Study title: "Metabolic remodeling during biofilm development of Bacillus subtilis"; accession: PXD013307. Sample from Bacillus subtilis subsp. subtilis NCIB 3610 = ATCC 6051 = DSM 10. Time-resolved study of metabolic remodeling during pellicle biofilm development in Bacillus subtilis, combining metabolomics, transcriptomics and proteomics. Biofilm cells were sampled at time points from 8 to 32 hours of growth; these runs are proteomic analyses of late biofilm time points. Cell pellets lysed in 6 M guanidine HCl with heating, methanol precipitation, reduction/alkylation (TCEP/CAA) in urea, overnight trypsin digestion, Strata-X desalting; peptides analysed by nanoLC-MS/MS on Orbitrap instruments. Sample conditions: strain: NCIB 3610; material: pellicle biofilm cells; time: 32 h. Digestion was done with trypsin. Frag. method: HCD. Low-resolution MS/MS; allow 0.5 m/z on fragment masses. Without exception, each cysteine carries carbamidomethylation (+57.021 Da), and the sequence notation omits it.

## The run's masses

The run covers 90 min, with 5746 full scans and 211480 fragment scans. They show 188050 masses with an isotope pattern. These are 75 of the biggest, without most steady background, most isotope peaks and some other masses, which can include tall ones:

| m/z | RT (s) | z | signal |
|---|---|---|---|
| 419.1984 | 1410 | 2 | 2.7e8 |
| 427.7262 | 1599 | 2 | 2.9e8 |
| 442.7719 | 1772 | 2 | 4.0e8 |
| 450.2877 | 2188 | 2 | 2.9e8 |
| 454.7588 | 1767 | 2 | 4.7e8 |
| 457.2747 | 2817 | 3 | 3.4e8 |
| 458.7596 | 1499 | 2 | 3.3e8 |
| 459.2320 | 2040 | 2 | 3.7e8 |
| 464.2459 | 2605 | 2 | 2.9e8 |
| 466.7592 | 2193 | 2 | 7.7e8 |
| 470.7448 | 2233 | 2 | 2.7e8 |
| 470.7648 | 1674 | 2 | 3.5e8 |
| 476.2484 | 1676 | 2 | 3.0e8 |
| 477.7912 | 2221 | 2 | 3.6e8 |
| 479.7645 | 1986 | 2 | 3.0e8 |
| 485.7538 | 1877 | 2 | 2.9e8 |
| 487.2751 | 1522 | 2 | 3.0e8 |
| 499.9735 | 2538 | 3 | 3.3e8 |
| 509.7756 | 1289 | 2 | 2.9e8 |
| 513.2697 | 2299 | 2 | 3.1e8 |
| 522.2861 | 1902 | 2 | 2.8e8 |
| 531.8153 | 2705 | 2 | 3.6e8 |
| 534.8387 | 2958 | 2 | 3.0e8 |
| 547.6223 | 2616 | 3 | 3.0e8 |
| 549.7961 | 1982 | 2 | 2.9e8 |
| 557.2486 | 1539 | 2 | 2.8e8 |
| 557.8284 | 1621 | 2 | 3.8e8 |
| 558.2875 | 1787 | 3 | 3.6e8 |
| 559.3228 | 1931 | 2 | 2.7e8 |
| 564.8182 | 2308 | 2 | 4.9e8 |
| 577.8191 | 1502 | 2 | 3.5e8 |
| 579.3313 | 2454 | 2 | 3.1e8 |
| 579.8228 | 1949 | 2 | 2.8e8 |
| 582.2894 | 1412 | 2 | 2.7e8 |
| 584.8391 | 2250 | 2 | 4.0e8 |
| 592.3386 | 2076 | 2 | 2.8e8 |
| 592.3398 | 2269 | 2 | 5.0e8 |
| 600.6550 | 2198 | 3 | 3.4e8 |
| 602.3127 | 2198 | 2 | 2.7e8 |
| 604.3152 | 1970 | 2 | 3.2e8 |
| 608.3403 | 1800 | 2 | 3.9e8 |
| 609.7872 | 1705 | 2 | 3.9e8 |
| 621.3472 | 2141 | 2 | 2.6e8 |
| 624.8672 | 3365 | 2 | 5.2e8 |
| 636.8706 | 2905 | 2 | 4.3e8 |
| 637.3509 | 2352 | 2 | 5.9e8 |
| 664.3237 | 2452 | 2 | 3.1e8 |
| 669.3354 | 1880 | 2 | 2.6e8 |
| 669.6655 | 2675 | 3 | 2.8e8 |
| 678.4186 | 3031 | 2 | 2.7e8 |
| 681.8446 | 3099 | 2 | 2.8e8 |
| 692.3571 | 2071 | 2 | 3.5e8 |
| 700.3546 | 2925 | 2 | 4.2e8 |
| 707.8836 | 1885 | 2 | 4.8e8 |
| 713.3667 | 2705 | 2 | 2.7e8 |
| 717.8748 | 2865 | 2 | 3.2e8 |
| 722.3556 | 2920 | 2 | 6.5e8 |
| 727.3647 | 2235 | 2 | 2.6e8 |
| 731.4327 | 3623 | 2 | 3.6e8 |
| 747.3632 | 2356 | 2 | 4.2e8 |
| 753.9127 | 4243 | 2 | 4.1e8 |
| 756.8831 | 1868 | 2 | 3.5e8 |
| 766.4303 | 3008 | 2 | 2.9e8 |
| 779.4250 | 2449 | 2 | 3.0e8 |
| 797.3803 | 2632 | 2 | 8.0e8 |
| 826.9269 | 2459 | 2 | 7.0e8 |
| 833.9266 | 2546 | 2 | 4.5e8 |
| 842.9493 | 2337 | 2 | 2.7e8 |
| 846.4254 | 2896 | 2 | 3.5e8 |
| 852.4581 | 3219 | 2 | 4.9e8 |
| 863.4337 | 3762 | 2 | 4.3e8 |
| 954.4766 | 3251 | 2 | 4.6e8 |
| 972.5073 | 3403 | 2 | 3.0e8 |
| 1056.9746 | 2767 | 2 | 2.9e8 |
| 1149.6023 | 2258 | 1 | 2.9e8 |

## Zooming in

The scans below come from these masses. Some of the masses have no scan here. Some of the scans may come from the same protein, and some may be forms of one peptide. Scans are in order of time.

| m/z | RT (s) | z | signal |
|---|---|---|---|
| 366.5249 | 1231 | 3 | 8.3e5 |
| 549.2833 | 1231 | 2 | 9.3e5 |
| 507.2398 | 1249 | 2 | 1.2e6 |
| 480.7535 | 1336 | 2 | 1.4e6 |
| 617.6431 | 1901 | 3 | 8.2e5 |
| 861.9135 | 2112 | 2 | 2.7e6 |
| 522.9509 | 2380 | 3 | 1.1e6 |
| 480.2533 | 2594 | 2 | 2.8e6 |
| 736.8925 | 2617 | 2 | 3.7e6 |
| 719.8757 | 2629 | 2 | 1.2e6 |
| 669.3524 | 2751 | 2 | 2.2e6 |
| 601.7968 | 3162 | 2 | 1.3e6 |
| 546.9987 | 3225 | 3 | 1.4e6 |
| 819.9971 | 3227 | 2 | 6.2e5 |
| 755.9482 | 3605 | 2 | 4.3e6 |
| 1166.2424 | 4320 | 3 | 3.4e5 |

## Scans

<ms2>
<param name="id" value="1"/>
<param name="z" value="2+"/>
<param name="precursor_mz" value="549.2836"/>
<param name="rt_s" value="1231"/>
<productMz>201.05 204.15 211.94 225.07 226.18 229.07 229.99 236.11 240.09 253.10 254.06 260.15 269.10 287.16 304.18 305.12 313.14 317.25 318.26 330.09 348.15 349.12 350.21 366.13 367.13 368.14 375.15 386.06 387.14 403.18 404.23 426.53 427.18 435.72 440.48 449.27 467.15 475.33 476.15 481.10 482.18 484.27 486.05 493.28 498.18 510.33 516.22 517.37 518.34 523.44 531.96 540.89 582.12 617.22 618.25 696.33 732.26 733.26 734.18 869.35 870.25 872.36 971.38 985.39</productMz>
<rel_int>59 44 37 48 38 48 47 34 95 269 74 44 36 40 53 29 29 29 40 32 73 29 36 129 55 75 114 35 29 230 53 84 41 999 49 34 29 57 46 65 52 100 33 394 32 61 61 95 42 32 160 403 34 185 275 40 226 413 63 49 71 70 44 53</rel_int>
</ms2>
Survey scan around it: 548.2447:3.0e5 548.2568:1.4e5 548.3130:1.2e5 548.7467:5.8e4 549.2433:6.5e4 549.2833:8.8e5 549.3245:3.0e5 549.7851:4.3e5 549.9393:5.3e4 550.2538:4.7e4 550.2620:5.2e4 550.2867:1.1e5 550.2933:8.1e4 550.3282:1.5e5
Match: LDHDTIVER - 0.99
Protein: Phage-like element PBSX protein XkdK (xkdK, P54331)
Peak annotations: 201.05 = a2; 229.07 = b2; 304.18 = y2; 366.13 = b3; 403.18 = y3; 404.23 = y3+i; 435.72 = y7^2; 481.10 = b4; 498.18 = y4-H2O; 516.22 = y4; 582.12 = b5; 617.22 = y5; 732.26 = y6; 869.35 = y7

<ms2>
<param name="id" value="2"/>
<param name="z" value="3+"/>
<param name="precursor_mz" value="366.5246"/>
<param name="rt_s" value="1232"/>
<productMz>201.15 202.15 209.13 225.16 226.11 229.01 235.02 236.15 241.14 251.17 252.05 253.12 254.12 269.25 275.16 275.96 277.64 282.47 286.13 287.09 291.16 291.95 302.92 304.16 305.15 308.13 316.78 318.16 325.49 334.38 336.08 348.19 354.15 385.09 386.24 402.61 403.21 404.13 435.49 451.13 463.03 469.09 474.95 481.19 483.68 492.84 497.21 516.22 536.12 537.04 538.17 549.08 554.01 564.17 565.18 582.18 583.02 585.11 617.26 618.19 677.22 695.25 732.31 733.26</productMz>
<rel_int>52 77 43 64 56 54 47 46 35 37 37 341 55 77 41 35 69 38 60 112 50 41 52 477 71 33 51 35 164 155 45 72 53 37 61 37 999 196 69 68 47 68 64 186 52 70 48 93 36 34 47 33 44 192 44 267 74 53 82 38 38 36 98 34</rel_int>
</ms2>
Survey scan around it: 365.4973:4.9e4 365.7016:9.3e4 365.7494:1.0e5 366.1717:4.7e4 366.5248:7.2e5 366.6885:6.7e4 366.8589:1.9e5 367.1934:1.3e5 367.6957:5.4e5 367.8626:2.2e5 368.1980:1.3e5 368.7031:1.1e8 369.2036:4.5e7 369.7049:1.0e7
Same neutral mass as scan 1, in a different charge state and at about the same time. Recurring here: scan 1's b2, b4, b5, y2, y3, y4, y5 and y6.
Match: LDHDTIVER - 0.99
Protein: Phage-like element PBSX protein XkdK (xkdK, P54331)
Peak annotations: 229.01 = b2; 286.13 = y2-H2O; 287.09 = y2-NH3; 304.16 = y2; 403.21 = y3; 404.13 = y3+i; 481.19 = b4; 516.22 = y4; 564.17 = b5-H2O; 565.18 = b5-H2O+i; 582.18 = b5; 583.02 = b5+i; 617.26 = y5; 618.19 = y5+i; 695.25 = b6; 732.31 = y6; 733.26 = y6+i

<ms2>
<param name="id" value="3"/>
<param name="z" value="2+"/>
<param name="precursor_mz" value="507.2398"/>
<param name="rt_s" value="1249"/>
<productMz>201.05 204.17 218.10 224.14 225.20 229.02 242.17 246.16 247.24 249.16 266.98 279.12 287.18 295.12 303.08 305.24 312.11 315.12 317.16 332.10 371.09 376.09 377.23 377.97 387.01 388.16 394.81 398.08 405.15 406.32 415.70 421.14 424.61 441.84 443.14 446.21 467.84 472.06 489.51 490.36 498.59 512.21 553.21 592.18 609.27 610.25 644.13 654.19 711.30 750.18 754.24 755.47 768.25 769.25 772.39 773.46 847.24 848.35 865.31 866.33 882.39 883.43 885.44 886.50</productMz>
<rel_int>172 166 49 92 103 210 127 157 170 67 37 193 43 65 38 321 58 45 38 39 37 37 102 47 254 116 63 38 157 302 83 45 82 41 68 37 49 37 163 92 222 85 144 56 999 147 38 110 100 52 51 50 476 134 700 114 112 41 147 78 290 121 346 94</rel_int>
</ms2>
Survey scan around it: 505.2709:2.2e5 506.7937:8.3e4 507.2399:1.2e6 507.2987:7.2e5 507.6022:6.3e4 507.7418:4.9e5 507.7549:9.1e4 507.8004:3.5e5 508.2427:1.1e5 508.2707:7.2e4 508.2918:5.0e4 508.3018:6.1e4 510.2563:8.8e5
Match: MNGGTFTTGK - 0.99
Protein: Phage-like element PBSX protein XkdK (xkdK, P54331)
Peak annotations: 204.17 = y2; 218.10 = a2; 229.02 = b2-NH3; 246.16 = b2; 287.18 = y3-H2O; 303.08 = b3; 305.24 = y3; 332.10 = a4; 406.32 = y4; 441.84 = y9^2; 443.14 = b5-H2O; 498.59 = precursor-H2O^2; 553.21 = y5; 654.19 = y6; 711.30 = y7; 768.25 = y8; 769.25 = y8+i; 882.39 = y9; 883.43 = y9+i

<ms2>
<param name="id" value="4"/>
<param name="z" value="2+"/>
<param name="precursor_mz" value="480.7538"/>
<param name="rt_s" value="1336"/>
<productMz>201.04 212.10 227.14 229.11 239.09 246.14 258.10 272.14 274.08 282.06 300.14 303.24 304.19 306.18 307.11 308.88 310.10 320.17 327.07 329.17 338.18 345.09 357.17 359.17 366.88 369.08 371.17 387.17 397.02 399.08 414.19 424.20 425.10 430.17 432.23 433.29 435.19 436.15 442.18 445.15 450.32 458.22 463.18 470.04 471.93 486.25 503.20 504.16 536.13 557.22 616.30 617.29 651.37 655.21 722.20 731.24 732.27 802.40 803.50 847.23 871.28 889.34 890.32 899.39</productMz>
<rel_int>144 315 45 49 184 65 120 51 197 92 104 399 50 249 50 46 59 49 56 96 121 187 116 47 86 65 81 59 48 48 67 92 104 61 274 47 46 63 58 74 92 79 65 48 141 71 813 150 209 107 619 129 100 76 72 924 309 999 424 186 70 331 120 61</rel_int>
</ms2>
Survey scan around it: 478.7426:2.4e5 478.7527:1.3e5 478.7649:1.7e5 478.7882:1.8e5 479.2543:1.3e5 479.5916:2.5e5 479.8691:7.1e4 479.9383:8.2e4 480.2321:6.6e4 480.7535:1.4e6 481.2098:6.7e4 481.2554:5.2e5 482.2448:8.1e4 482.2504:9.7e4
Match: ASADIAEGVK - 0.99
Protein: Phage-like element PBSX protein XkdK (xkdK, P54331)
Peak annotations: 212.10 = b3-H2O; 229.11 = y2-NH3; 246.14 = y2; 303.24 = y3; 327.07 = b4-H2O; 345.09 = b4; 357.17 = y7-H2O^2; 414.19 = y4-H2O; 430.17 = a5; 432.23 = y4; 433.29 = y4+i; 445.15 = y9^2; 458.22 = b5; 471.93 = precursor-H2O^2; 486.25 = y5-NH3; 503.20 = y5; 504.16 = y5+i; 616.30 = y6; 617.29 = y6+i; 731.24 = y7; 732.27 = y7+i; 802.40 = y8; 803.50 = y8+i; 889.34 = y9; 890.32 = y9+i

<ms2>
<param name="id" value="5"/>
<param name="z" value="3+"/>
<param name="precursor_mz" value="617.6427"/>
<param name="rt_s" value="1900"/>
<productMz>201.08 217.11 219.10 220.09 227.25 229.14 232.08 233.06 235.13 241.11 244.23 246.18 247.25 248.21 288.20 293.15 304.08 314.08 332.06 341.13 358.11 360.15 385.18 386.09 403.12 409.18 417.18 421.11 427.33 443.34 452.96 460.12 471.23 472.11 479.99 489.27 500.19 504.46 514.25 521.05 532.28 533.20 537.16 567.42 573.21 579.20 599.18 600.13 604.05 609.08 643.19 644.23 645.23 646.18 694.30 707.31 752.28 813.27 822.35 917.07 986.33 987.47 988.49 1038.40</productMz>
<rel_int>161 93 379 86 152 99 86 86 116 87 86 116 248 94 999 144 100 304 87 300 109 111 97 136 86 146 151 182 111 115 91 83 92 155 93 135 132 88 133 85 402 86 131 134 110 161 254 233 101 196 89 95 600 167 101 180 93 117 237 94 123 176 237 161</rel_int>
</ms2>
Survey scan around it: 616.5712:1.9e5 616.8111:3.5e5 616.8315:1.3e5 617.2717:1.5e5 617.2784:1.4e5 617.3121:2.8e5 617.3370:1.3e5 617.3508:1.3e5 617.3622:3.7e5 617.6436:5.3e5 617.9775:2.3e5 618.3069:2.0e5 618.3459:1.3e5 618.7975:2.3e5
Match: KGSGSDIPASEDGLQYVK - 0.99
Protein: Phage-like element PBSX protein XkdK (xkdK, P54331)
Peak annotations: 246.18 = y2; 409.18 = y3; 417.18 = b5; 532.28 = b6; 533.20 = b6+i; 537.16 = y4; 573.21 = b12^2; 645.23 = b7; 646.18 = b7+i; 707.31 = y6; 813.27 = b9; 822.35 = y7; 1038.40 = y9

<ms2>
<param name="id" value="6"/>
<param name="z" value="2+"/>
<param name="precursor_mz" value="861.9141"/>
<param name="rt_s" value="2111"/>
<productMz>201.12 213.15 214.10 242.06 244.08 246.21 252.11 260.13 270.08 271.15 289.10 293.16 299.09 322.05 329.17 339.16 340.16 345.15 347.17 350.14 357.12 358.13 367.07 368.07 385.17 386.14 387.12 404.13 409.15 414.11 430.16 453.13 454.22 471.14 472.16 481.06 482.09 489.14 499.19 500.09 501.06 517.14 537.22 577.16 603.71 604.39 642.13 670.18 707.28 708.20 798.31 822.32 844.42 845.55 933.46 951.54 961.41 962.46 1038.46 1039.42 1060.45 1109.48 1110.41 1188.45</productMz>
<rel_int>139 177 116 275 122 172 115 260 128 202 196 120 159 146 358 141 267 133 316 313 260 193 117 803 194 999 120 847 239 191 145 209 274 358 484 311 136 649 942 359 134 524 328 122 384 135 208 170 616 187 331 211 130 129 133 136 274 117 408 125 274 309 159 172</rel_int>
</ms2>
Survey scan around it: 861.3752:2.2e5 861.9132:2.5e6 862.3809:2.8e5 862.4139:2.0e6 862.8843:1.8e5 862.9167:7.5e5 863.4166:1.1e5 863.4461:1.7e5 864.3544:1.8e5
Compared with scan 5, this peptide measures about 128.09 Da lighter. The peaks in common include that scan's y2, y3, y4, y6, y7 and y9. Moved by the same mass: scan 5's b5 to 289.10 (b4 here), b6 to 404.13 (b5 here), b7 to 517.14 (b6 here).
Match: GSGSDIPASEDGLQYVK - 0.99
Protein: Phage-like element PBSX protein XkdK (xkdK, P54331)
Peak annotations: 246.21 = y2; 289.10 = b4; 386.14 = b5-H2O; 387.12 = b5-H2O+i; 404.13 = b5; 409.15 = y3; 489.14 = a6; 499.19 = b6-H2O; 500.09 = b6-H2O+i; 517.14 = b6; 537.22 = y4; 603.71 = y11^2; 707.28 = y6; 708.20 = y6+i; 822.32 = y7; 951.54 = y8; 1038.46 = y9; 1039.42 = y9+i; 1109.48 = y10; 1110.41 = y10+i

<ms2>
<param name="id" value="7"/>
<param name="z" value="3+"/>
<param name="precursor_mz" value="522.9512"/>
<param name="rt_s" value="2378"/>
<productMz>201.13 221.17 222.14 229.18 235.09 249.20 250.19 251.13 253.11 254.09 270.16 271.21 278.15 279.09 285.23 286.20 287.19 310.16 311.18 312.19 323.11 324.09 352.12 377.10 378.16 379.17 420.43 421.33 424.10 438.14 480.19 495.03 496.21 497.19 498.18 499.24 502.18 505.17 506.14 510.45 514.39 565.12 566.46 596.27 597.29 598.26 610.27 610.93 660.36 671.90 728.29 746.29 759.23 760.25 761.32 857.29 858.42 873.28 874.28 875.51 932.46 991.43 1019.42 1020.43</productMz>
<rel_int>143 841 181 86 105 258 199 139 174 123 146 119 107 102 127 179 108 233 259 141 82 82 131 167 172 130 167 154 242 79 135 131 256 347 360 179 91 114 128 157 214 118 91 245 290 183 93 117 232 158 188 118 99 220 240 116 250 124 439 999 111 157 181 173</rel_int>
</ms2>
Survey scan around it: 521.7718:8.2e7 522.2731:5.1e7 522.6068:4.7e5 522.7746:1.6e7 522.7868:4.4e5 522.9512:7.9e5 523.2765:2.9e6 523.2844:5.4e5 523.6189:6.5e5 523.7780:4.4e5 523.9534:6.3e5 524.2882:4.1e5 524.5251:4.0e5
Match: TFVSISSVEDLNKK - 0.90
Protein: Phage-like element PBSX protein XkdK (xkdK, P54331)
Peak annotations: 221.17 = a2; 249.20 = b2; 502.18 = y4; 510.45 = y9^2; 610.27 = y11^2; 746.29 = y6; 932.46 = y8; 1019.42 = y9

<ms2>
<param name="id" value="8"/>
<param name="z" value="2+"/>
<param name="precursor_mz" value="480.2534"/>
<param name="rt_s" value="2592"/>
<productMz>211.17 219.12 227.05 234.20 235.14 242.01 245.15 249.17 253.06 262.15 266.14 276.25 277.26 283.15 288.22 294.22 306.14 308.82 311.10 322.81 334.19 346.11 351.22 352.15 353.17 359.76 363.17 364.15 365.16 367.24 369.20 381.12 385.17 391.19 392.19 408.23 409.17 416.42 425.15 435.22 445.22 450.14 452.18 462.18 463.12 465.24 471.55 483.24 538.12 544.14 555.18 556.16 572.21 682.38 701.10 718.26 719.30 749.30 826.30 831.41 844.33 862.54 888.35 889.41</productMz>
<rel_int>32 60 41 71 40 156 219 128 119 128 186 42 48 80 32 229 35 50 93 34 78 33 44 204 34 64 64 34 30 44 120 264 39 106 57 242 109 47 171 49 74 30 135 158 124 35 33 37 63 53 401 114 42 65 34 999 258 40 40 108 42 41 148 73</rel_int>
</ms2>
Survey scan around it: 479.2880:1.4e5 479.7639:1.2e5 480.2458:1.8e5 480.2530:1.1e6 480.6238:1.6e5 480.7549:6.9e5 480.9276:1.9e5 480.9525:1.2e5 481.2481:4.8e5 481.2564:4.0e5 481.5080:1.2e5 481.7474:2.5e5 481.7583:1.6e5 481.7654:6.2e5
Match: AGIYFNFK - 0.99
Protein: Phage-like element PBSX protein XkdK (xkdK, P54331) (or a close relative)
Peak annotations: 242.01 = b3; 294.22 = y2; 391.19 = y3-NH3; 408.23 = y3; 538.12 = y4-NH3; 555.18 = y4; 556.16 = y4+i; 718.26 = y5; 719.30 = y5+i; 831.41 = y6; 888.35 = y7; 889.41 = y7+i

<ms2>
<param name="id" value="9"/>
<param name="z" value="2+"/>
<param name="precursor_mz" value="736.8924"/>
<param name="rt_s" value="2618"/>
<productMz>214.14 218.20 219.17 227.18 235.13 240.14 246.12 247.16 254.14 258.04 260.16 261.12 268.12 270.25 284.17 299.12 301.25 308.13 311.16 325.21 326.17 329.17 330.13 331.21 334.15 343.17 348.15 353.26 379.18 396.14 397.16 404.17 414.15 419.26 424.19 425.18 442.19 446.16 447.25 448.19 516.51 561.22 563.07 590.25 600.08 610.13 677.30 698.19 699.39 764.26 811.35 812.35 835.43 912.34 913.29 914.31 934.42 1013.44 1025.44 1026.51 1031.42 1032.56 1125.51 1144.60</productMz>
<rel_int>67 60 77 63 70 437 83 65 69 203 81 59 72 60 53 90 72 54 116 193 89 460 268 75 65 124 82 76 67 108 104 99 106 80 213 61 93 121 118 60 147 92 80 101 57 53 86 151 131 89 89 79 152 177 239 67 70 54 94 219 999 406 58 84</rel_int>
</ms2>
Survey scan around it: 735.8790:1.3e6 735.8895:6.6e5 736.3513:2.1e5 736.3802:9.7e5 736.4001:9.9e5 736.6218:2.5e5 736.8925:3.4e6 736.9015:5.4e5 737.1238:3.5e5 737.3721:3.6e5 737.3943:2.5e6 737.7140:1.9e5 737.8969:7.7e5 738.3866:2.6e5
Match: GTVALPVASSWGEAK - 0.99
Protein: Phage-like element PBSX protein XkdK (xkdK, P54331)
Peak annotations: 218.20 = y2; 240.14 = b3-H2O; 258.04 = b3; 301.25 = a4; 311.16 = b4-H2O; 329.17 = b4; 404.17 = y4; 414.15 = a5; 424.19 = b5-H2O; 442.19 = b5; 516.51 = y10^2; 590.25 = y5; 677.30 = y6; 764.26 = y7; 835.43 = y8; 934.42 = y9; 1013.44 = y10-H2O; 1031.42 = y10; 1032.56 = y10+i; 1144.60 = y11

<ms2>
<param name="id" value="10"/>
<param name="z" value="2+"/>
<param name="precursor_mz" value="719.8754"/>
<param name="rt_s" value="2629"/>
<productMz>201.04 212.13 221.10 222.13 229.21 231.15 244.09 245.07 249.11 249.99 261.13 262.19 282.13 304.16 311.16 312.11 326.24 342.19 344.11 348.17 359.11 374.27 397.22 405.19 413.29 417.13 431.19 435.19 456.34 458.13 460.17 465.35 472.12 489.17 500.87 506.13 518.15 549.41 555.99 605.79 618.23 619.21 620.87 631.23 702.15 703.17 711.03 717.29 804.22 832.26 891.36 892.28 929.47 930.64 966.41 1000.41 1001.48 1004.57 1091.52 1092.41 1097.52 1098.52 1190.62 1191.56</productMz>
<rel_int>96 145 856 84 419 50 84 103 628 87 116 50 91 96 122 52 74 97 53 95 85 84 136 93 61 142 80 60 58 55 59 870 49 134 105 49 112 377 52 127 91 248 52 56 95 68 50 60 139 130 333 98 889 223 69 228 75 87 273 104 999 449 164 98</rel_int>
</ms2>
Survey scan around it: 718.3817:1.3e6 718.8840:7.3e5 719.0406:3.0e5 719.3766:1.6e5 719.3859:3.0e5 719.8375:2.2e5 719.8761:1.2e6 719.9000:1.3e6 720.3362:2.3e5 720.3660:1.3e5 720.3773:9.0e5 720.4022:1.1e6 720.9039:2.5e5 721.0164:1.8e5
Relative to scan 7, this peptide measures about 128.10 Da lighter. Recurring here: scan 7's b2. Moved by the same mass: scan 7's y4 to 374.27 (y3 here), y6 to 618.23 (y5 here), y9 to 891.36 (y8 here).
Match: TFVSISSVEDLNK - 0.99
Protein: Phage-like element PBSX protein XkdK (xkdK, P54331)
Peak annotations: 221.10 = a2; 231.15 = b2-H2O; 244.09 = y2-NH3; 249.11 = b2; 261.13 = y2; 348.17 = b3; 359.11 = y6^2; 374.27 = y3; 417.13 = b4-H2O; 435.19 = b4; 472.12 = y4-NH3; 489.17 = y4; 618.23 = y5; 711.03 = precursor-H2O^2; 717.29 = y6; 891.36 = y8; 892.28 = y8+i; 1004.57 = y9; 1091.52 = y10; 1092.41 = y10+i; 1190.62 = y11; 1191.56 = y11+i

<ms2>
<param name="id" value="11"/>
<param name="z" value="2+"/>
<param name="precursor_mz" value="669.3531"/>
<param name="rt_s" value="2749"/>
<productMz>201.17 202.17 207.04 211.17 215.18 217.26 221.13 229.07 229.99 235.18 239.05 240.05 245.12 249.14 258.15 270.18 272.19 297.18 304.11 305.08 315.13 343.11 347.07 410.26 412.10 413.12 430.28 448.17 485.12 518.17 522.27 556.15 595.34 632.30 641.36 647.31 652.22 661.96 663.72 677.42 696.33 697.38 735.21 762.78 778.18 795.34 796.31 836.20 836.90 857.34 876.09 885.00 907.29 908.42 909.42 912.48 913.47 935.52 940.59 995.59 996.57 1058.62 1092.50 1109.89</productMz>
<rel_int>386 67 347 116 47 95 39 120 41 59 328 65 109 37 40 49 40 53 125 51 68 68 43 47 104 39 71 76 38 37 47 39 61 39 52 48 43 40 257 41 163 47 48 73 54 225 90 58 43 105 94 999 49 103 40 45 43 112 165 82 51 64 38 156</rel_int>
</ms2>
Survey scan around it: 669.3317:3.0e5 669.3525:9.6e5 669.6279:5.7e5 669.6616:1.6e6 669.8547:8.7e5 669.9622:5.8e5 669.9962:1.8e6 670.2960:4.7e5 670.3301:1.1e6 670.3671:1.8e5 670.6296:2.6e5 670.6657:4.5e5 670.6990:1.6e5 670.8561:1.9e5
Match: DINSLVTFTAEK - 0.99
Protein: Phage-like element PBSX protein XkdK (xkdK, P54331)
Peak annotations: 201.17 = a2; 211.17 = b2-H2O; 229.07 = b2; 258.15 = y2-H2O; 315.13 = a3; 343.11 = b3; 347.07 = y3; 412.10 = b4-H2O; 448.17 = y4; 595.34 = y5; 696.33 = y6; 697.38 = y6+i; 795.34 = y7; 796.31 = y7+i; 908.42 = y8; 909.42 = y8+i; 995.59 = y9; 996.57 = y9+i; 1092.50 = y10-NH3

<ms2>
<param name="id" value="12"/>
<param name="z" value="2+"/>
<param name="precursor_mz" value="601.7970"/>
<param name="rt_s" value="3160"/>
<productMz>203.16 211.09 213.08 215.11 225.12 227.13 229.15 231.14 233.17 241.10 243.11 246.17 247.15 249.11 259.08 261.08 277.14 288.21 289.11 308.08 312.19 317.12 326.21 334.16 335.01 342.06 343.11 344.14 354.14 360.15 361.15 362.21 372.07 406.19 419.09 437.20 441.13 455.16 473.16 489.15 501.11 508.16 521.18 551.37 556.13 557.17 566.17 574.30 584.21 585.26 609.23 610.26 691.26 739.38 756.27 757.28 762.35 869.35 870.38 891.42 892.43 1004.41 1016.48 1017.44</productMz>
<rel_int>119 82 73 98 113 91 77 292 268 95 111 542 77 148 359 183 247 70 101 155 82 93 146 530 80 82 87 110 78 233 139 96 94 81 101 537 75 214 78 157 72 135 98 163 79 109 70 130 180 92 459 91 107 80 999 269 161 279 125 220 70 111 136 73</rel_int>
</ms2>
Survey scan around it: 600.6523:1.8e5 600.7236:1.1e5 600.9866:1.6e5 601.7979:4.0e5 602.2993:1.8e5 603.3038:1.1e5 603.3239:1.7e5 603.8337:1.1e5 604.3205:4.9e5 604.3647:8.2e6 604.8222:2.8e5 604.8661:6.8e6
Match: GEFLFTFDAR - 0.99
Protein: Phage-like element PBSX protein XkdK (xkdK, P54331)
Peak annotations: 229.15 = y2-NH3; 246.17 = y2; 334.16 = b3; 343.11 = y3-H2O; 344.14 = y3-NH3; 361.15 = y3; 419.09 = a4; 508.16 = y4; 566.17 = a5; 609.23 = y5; 610.26 = y5+i; 756.27 = y6; 757.28 = y6+i; 869.35 = y7; 870.38 = y7+i; 1016.48 = y8; 1017.44 = y8+i

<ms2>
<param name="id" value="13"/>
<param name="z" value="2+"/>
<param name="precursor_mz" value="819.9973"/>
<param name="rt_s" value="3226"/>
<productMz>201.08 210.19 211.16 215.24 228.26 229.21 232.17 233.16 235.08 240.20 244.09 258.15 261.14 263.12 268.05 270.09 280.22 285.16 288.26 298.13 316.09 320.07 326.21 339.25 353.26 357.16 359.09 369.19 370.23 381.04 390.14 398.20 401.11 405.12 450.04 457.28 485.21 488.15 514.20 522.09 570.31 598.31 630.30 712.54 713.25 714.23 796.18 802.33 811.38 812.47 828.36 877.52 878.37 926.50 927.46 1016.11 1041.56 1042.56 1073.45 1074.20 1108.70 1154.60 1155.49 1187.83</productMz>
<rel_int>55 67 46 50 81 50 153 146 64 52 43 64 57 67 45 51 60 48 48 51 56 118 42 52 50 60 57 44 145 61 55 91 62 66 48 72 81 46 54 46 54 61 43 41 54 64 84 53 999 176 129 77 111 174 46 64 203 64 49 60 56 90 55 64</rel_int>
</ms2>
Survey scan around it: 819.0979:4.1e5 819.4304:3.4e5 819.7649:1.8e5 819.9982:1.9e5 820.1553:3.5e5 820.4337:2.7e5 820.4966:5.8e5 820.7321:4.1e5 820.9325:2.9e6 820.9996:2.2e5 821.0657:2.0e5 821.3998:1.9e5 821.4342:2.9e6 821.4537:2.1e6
Match: KVGLSIDDPSLLLLR - 0.99
Protein: Phage-like element PBSX protein XkdK (xkdK, P54331)
Peak annotations: 210.19 = b2-H2O; 228.26 = b2; 268.05 = b3-NH3; 270.09 = y2-H2O; 285.16 = b3; 288.26 = y2; 370.23 = a4; 398.20 = b4; 401.11 = y3; 457.28 = a5; 485.21 = b5; 514.20 = y4; 570.31 = a6; 598.31 = b6; 713.25 = b7; 828.36 = b8; 926.50 = y8; 927.46 = y8+i; 1041.56 = y9; 1042.56 = y9+i; 1154.60 = y10; 1155.49 = y10+i

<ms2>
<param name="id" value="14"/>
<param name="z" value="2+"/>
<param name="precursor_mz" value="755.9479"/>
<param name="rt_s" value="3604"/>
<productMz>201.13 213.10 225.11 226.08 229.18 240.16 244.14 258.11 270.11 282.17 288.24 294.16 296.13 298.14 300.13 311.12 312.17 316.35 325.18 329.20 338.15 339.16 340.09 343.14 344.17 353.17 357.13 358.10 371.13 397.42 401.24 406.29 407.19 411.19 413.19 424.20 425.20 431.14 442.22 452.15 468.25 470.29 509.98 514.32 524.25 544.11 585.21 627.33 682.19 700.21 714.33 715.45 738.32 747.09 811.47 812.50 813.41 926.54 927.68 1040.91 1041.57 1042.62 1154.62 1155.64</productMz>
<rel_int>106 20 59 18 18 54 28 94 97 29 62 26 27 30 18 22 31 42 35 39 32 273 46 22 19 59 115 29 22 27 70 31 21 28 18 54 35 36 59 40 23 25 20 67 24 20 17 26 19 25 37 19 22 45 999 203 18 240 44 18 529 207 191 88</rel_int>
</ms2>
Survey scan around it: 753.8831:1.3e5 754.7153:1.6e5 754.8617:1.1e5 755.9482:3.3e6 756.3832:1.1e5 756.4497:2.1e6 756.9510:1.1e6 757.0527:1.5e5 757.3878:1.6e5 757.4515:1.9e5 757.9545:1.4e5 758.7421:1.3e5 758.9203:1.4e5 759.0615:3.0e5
Relative to scan 13, the neutral mass is about 128.10 Da lighter. Shared peaks include that scan's y2, y3, y4, y8, y9 and y10. Moved by the same mass: scan 13's b4 to 270.11 (b3 here), b5 to 357.13 (b4 here), b6 to 470.29 (b5 here), b8 to 700.21 (b7 here).
Match: VGLSIDDPSLLLLR - 0.99
Protein: Phage-like element PBSX protein XkdK (xkdK, P54331)
Peak annotations: 270.11 = b3; 288.24 = y2; 329.20 = a4; 339.16 = b4-H2O; 357.13 = b4; 358.10 = b4+i; 401.24 = y3; 406.29 = y7^2; 442.22 = a5; 452.15 = b5-H2O; 470.29 = b5; 514.32 = y4; 627.33 = y5; 700.21 = b7; 714.33 = y6; 715.45 = y6+i; 811.47 = y7; 812.50 = y7+i; 926.54 = y8; 927.68 = y8+i; 1041.57 = y9; 1042.62 = y9+i; 1154.62 = y10; 1155.64 = y10+i

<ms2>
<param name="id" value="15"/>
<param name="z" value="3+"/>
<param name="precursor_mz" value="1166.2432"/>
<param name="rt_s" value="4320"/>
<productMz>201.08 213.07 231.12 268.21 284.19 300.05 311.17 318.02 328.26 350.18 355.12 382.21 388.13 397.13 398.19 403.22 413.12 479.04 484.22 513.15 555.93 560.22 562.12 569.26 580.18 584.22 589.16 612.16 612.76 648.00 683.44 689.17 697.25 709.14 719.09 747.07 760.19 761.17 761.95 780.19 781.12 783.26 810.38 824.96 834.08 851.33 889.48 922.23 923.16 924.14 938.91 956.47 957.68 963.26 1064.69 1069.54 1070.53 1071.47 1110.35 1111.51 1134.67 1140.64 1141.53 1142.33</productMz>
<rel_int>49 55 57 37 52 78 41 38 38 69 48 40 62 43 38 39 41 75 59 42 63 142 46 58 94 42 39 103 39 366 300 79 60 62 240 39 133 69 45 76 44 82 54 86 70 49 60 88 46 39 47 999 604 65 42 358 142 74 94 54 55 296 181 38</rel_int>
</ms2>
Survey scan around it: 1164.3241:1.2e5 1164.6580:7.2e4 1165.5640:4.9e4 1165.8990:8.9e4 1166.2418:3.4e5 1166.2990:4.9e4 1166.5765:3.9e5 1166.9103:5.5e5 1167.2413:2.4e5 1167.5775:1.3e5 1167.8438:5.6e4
Match: APVNSDYTDFLAAAETESFDVIALPVAEGDQLK - 0.90
Protein: Phage-like element PBSX protein XkdK (xkdK, P54331)
Peak annotations: 268.21 = b3; 382.21 = b4; 388.13 = y3; 560.22 = y5; 584.22 = b6; 612.16 = b11^2; 648.00 = b12^2; 683.44 = b13^2; 689.17 = y6; 719.09 = b14^2 or a7; 760.19 = y7; 761.17 = y7+i; 783.26 = b15^2; 824.96 = b16-H2O^2; 956.47 = y9; 963.26 = b9; 1069.54 = y10; 1070.53 = y10+i; 1110.35 = b10; 1111.51 = b10+i; 1140.64 = y11; 1141.53 = y11+i

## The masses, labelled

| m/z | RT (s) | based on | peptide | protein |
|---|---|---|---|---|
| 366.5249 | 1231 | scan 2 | LDHDTIVER | xkdK |
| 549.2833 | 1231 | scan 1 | LDHDTIVER | xkdK |
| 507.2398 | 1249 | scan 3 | MNGGTFTTGK | xkdK |
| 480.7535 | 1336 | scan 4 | ASADIAEGVK | xkdK |
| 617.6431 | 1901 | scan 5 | KGSGSDIPASEDGLQYVK | xkdK |
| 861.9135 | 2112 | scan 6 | GSGSDIPASEDGLQYVK | xkdK |
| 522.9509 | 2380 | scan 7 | TFVSISSVEDLNKK | xkdK |
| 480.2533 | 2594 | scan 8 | AGIYFNFK | xkdK (or a close relative) |
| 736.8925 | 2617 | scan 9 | GTVALPVASSWGEAK | xkdK |
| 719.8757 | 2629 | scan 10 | TFVSISSVEDLNK | xkdK |
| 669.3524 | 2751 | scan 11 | DINSLVTFTAEK | xkdK |
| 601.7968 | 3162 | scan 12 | GEFLFTFDAR | xkdK |
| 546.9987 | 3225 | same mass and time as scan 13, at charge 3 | KVGLSIDDPSLLLLR | xkdK |
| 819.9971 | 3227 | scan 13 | KVGLSIDDPSLLLLR | xkdK |
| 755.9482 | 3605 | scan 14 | VGLSIDDPSLLLLR | xkdK |
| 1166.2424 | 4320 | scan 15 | APVNSDYTDFLAAAETESFDVIALPVAEGDQLK | xkdK |

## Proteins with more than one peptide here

- Scans 1, 2, 3, 4, 5, 6, 7, 8, 9, 10, 11, 12, 13, 14 and 15: 14 peptides of Phage-like element PBSX protein XkdK (xkdK, P54331). These scans cover residues 1-10, 15-22, 35-77, 97-106, 202-234, 318-326, 330-339, 348-359 and 391-408 of its 466 residues. 1 of the peptides could also come from a close relative.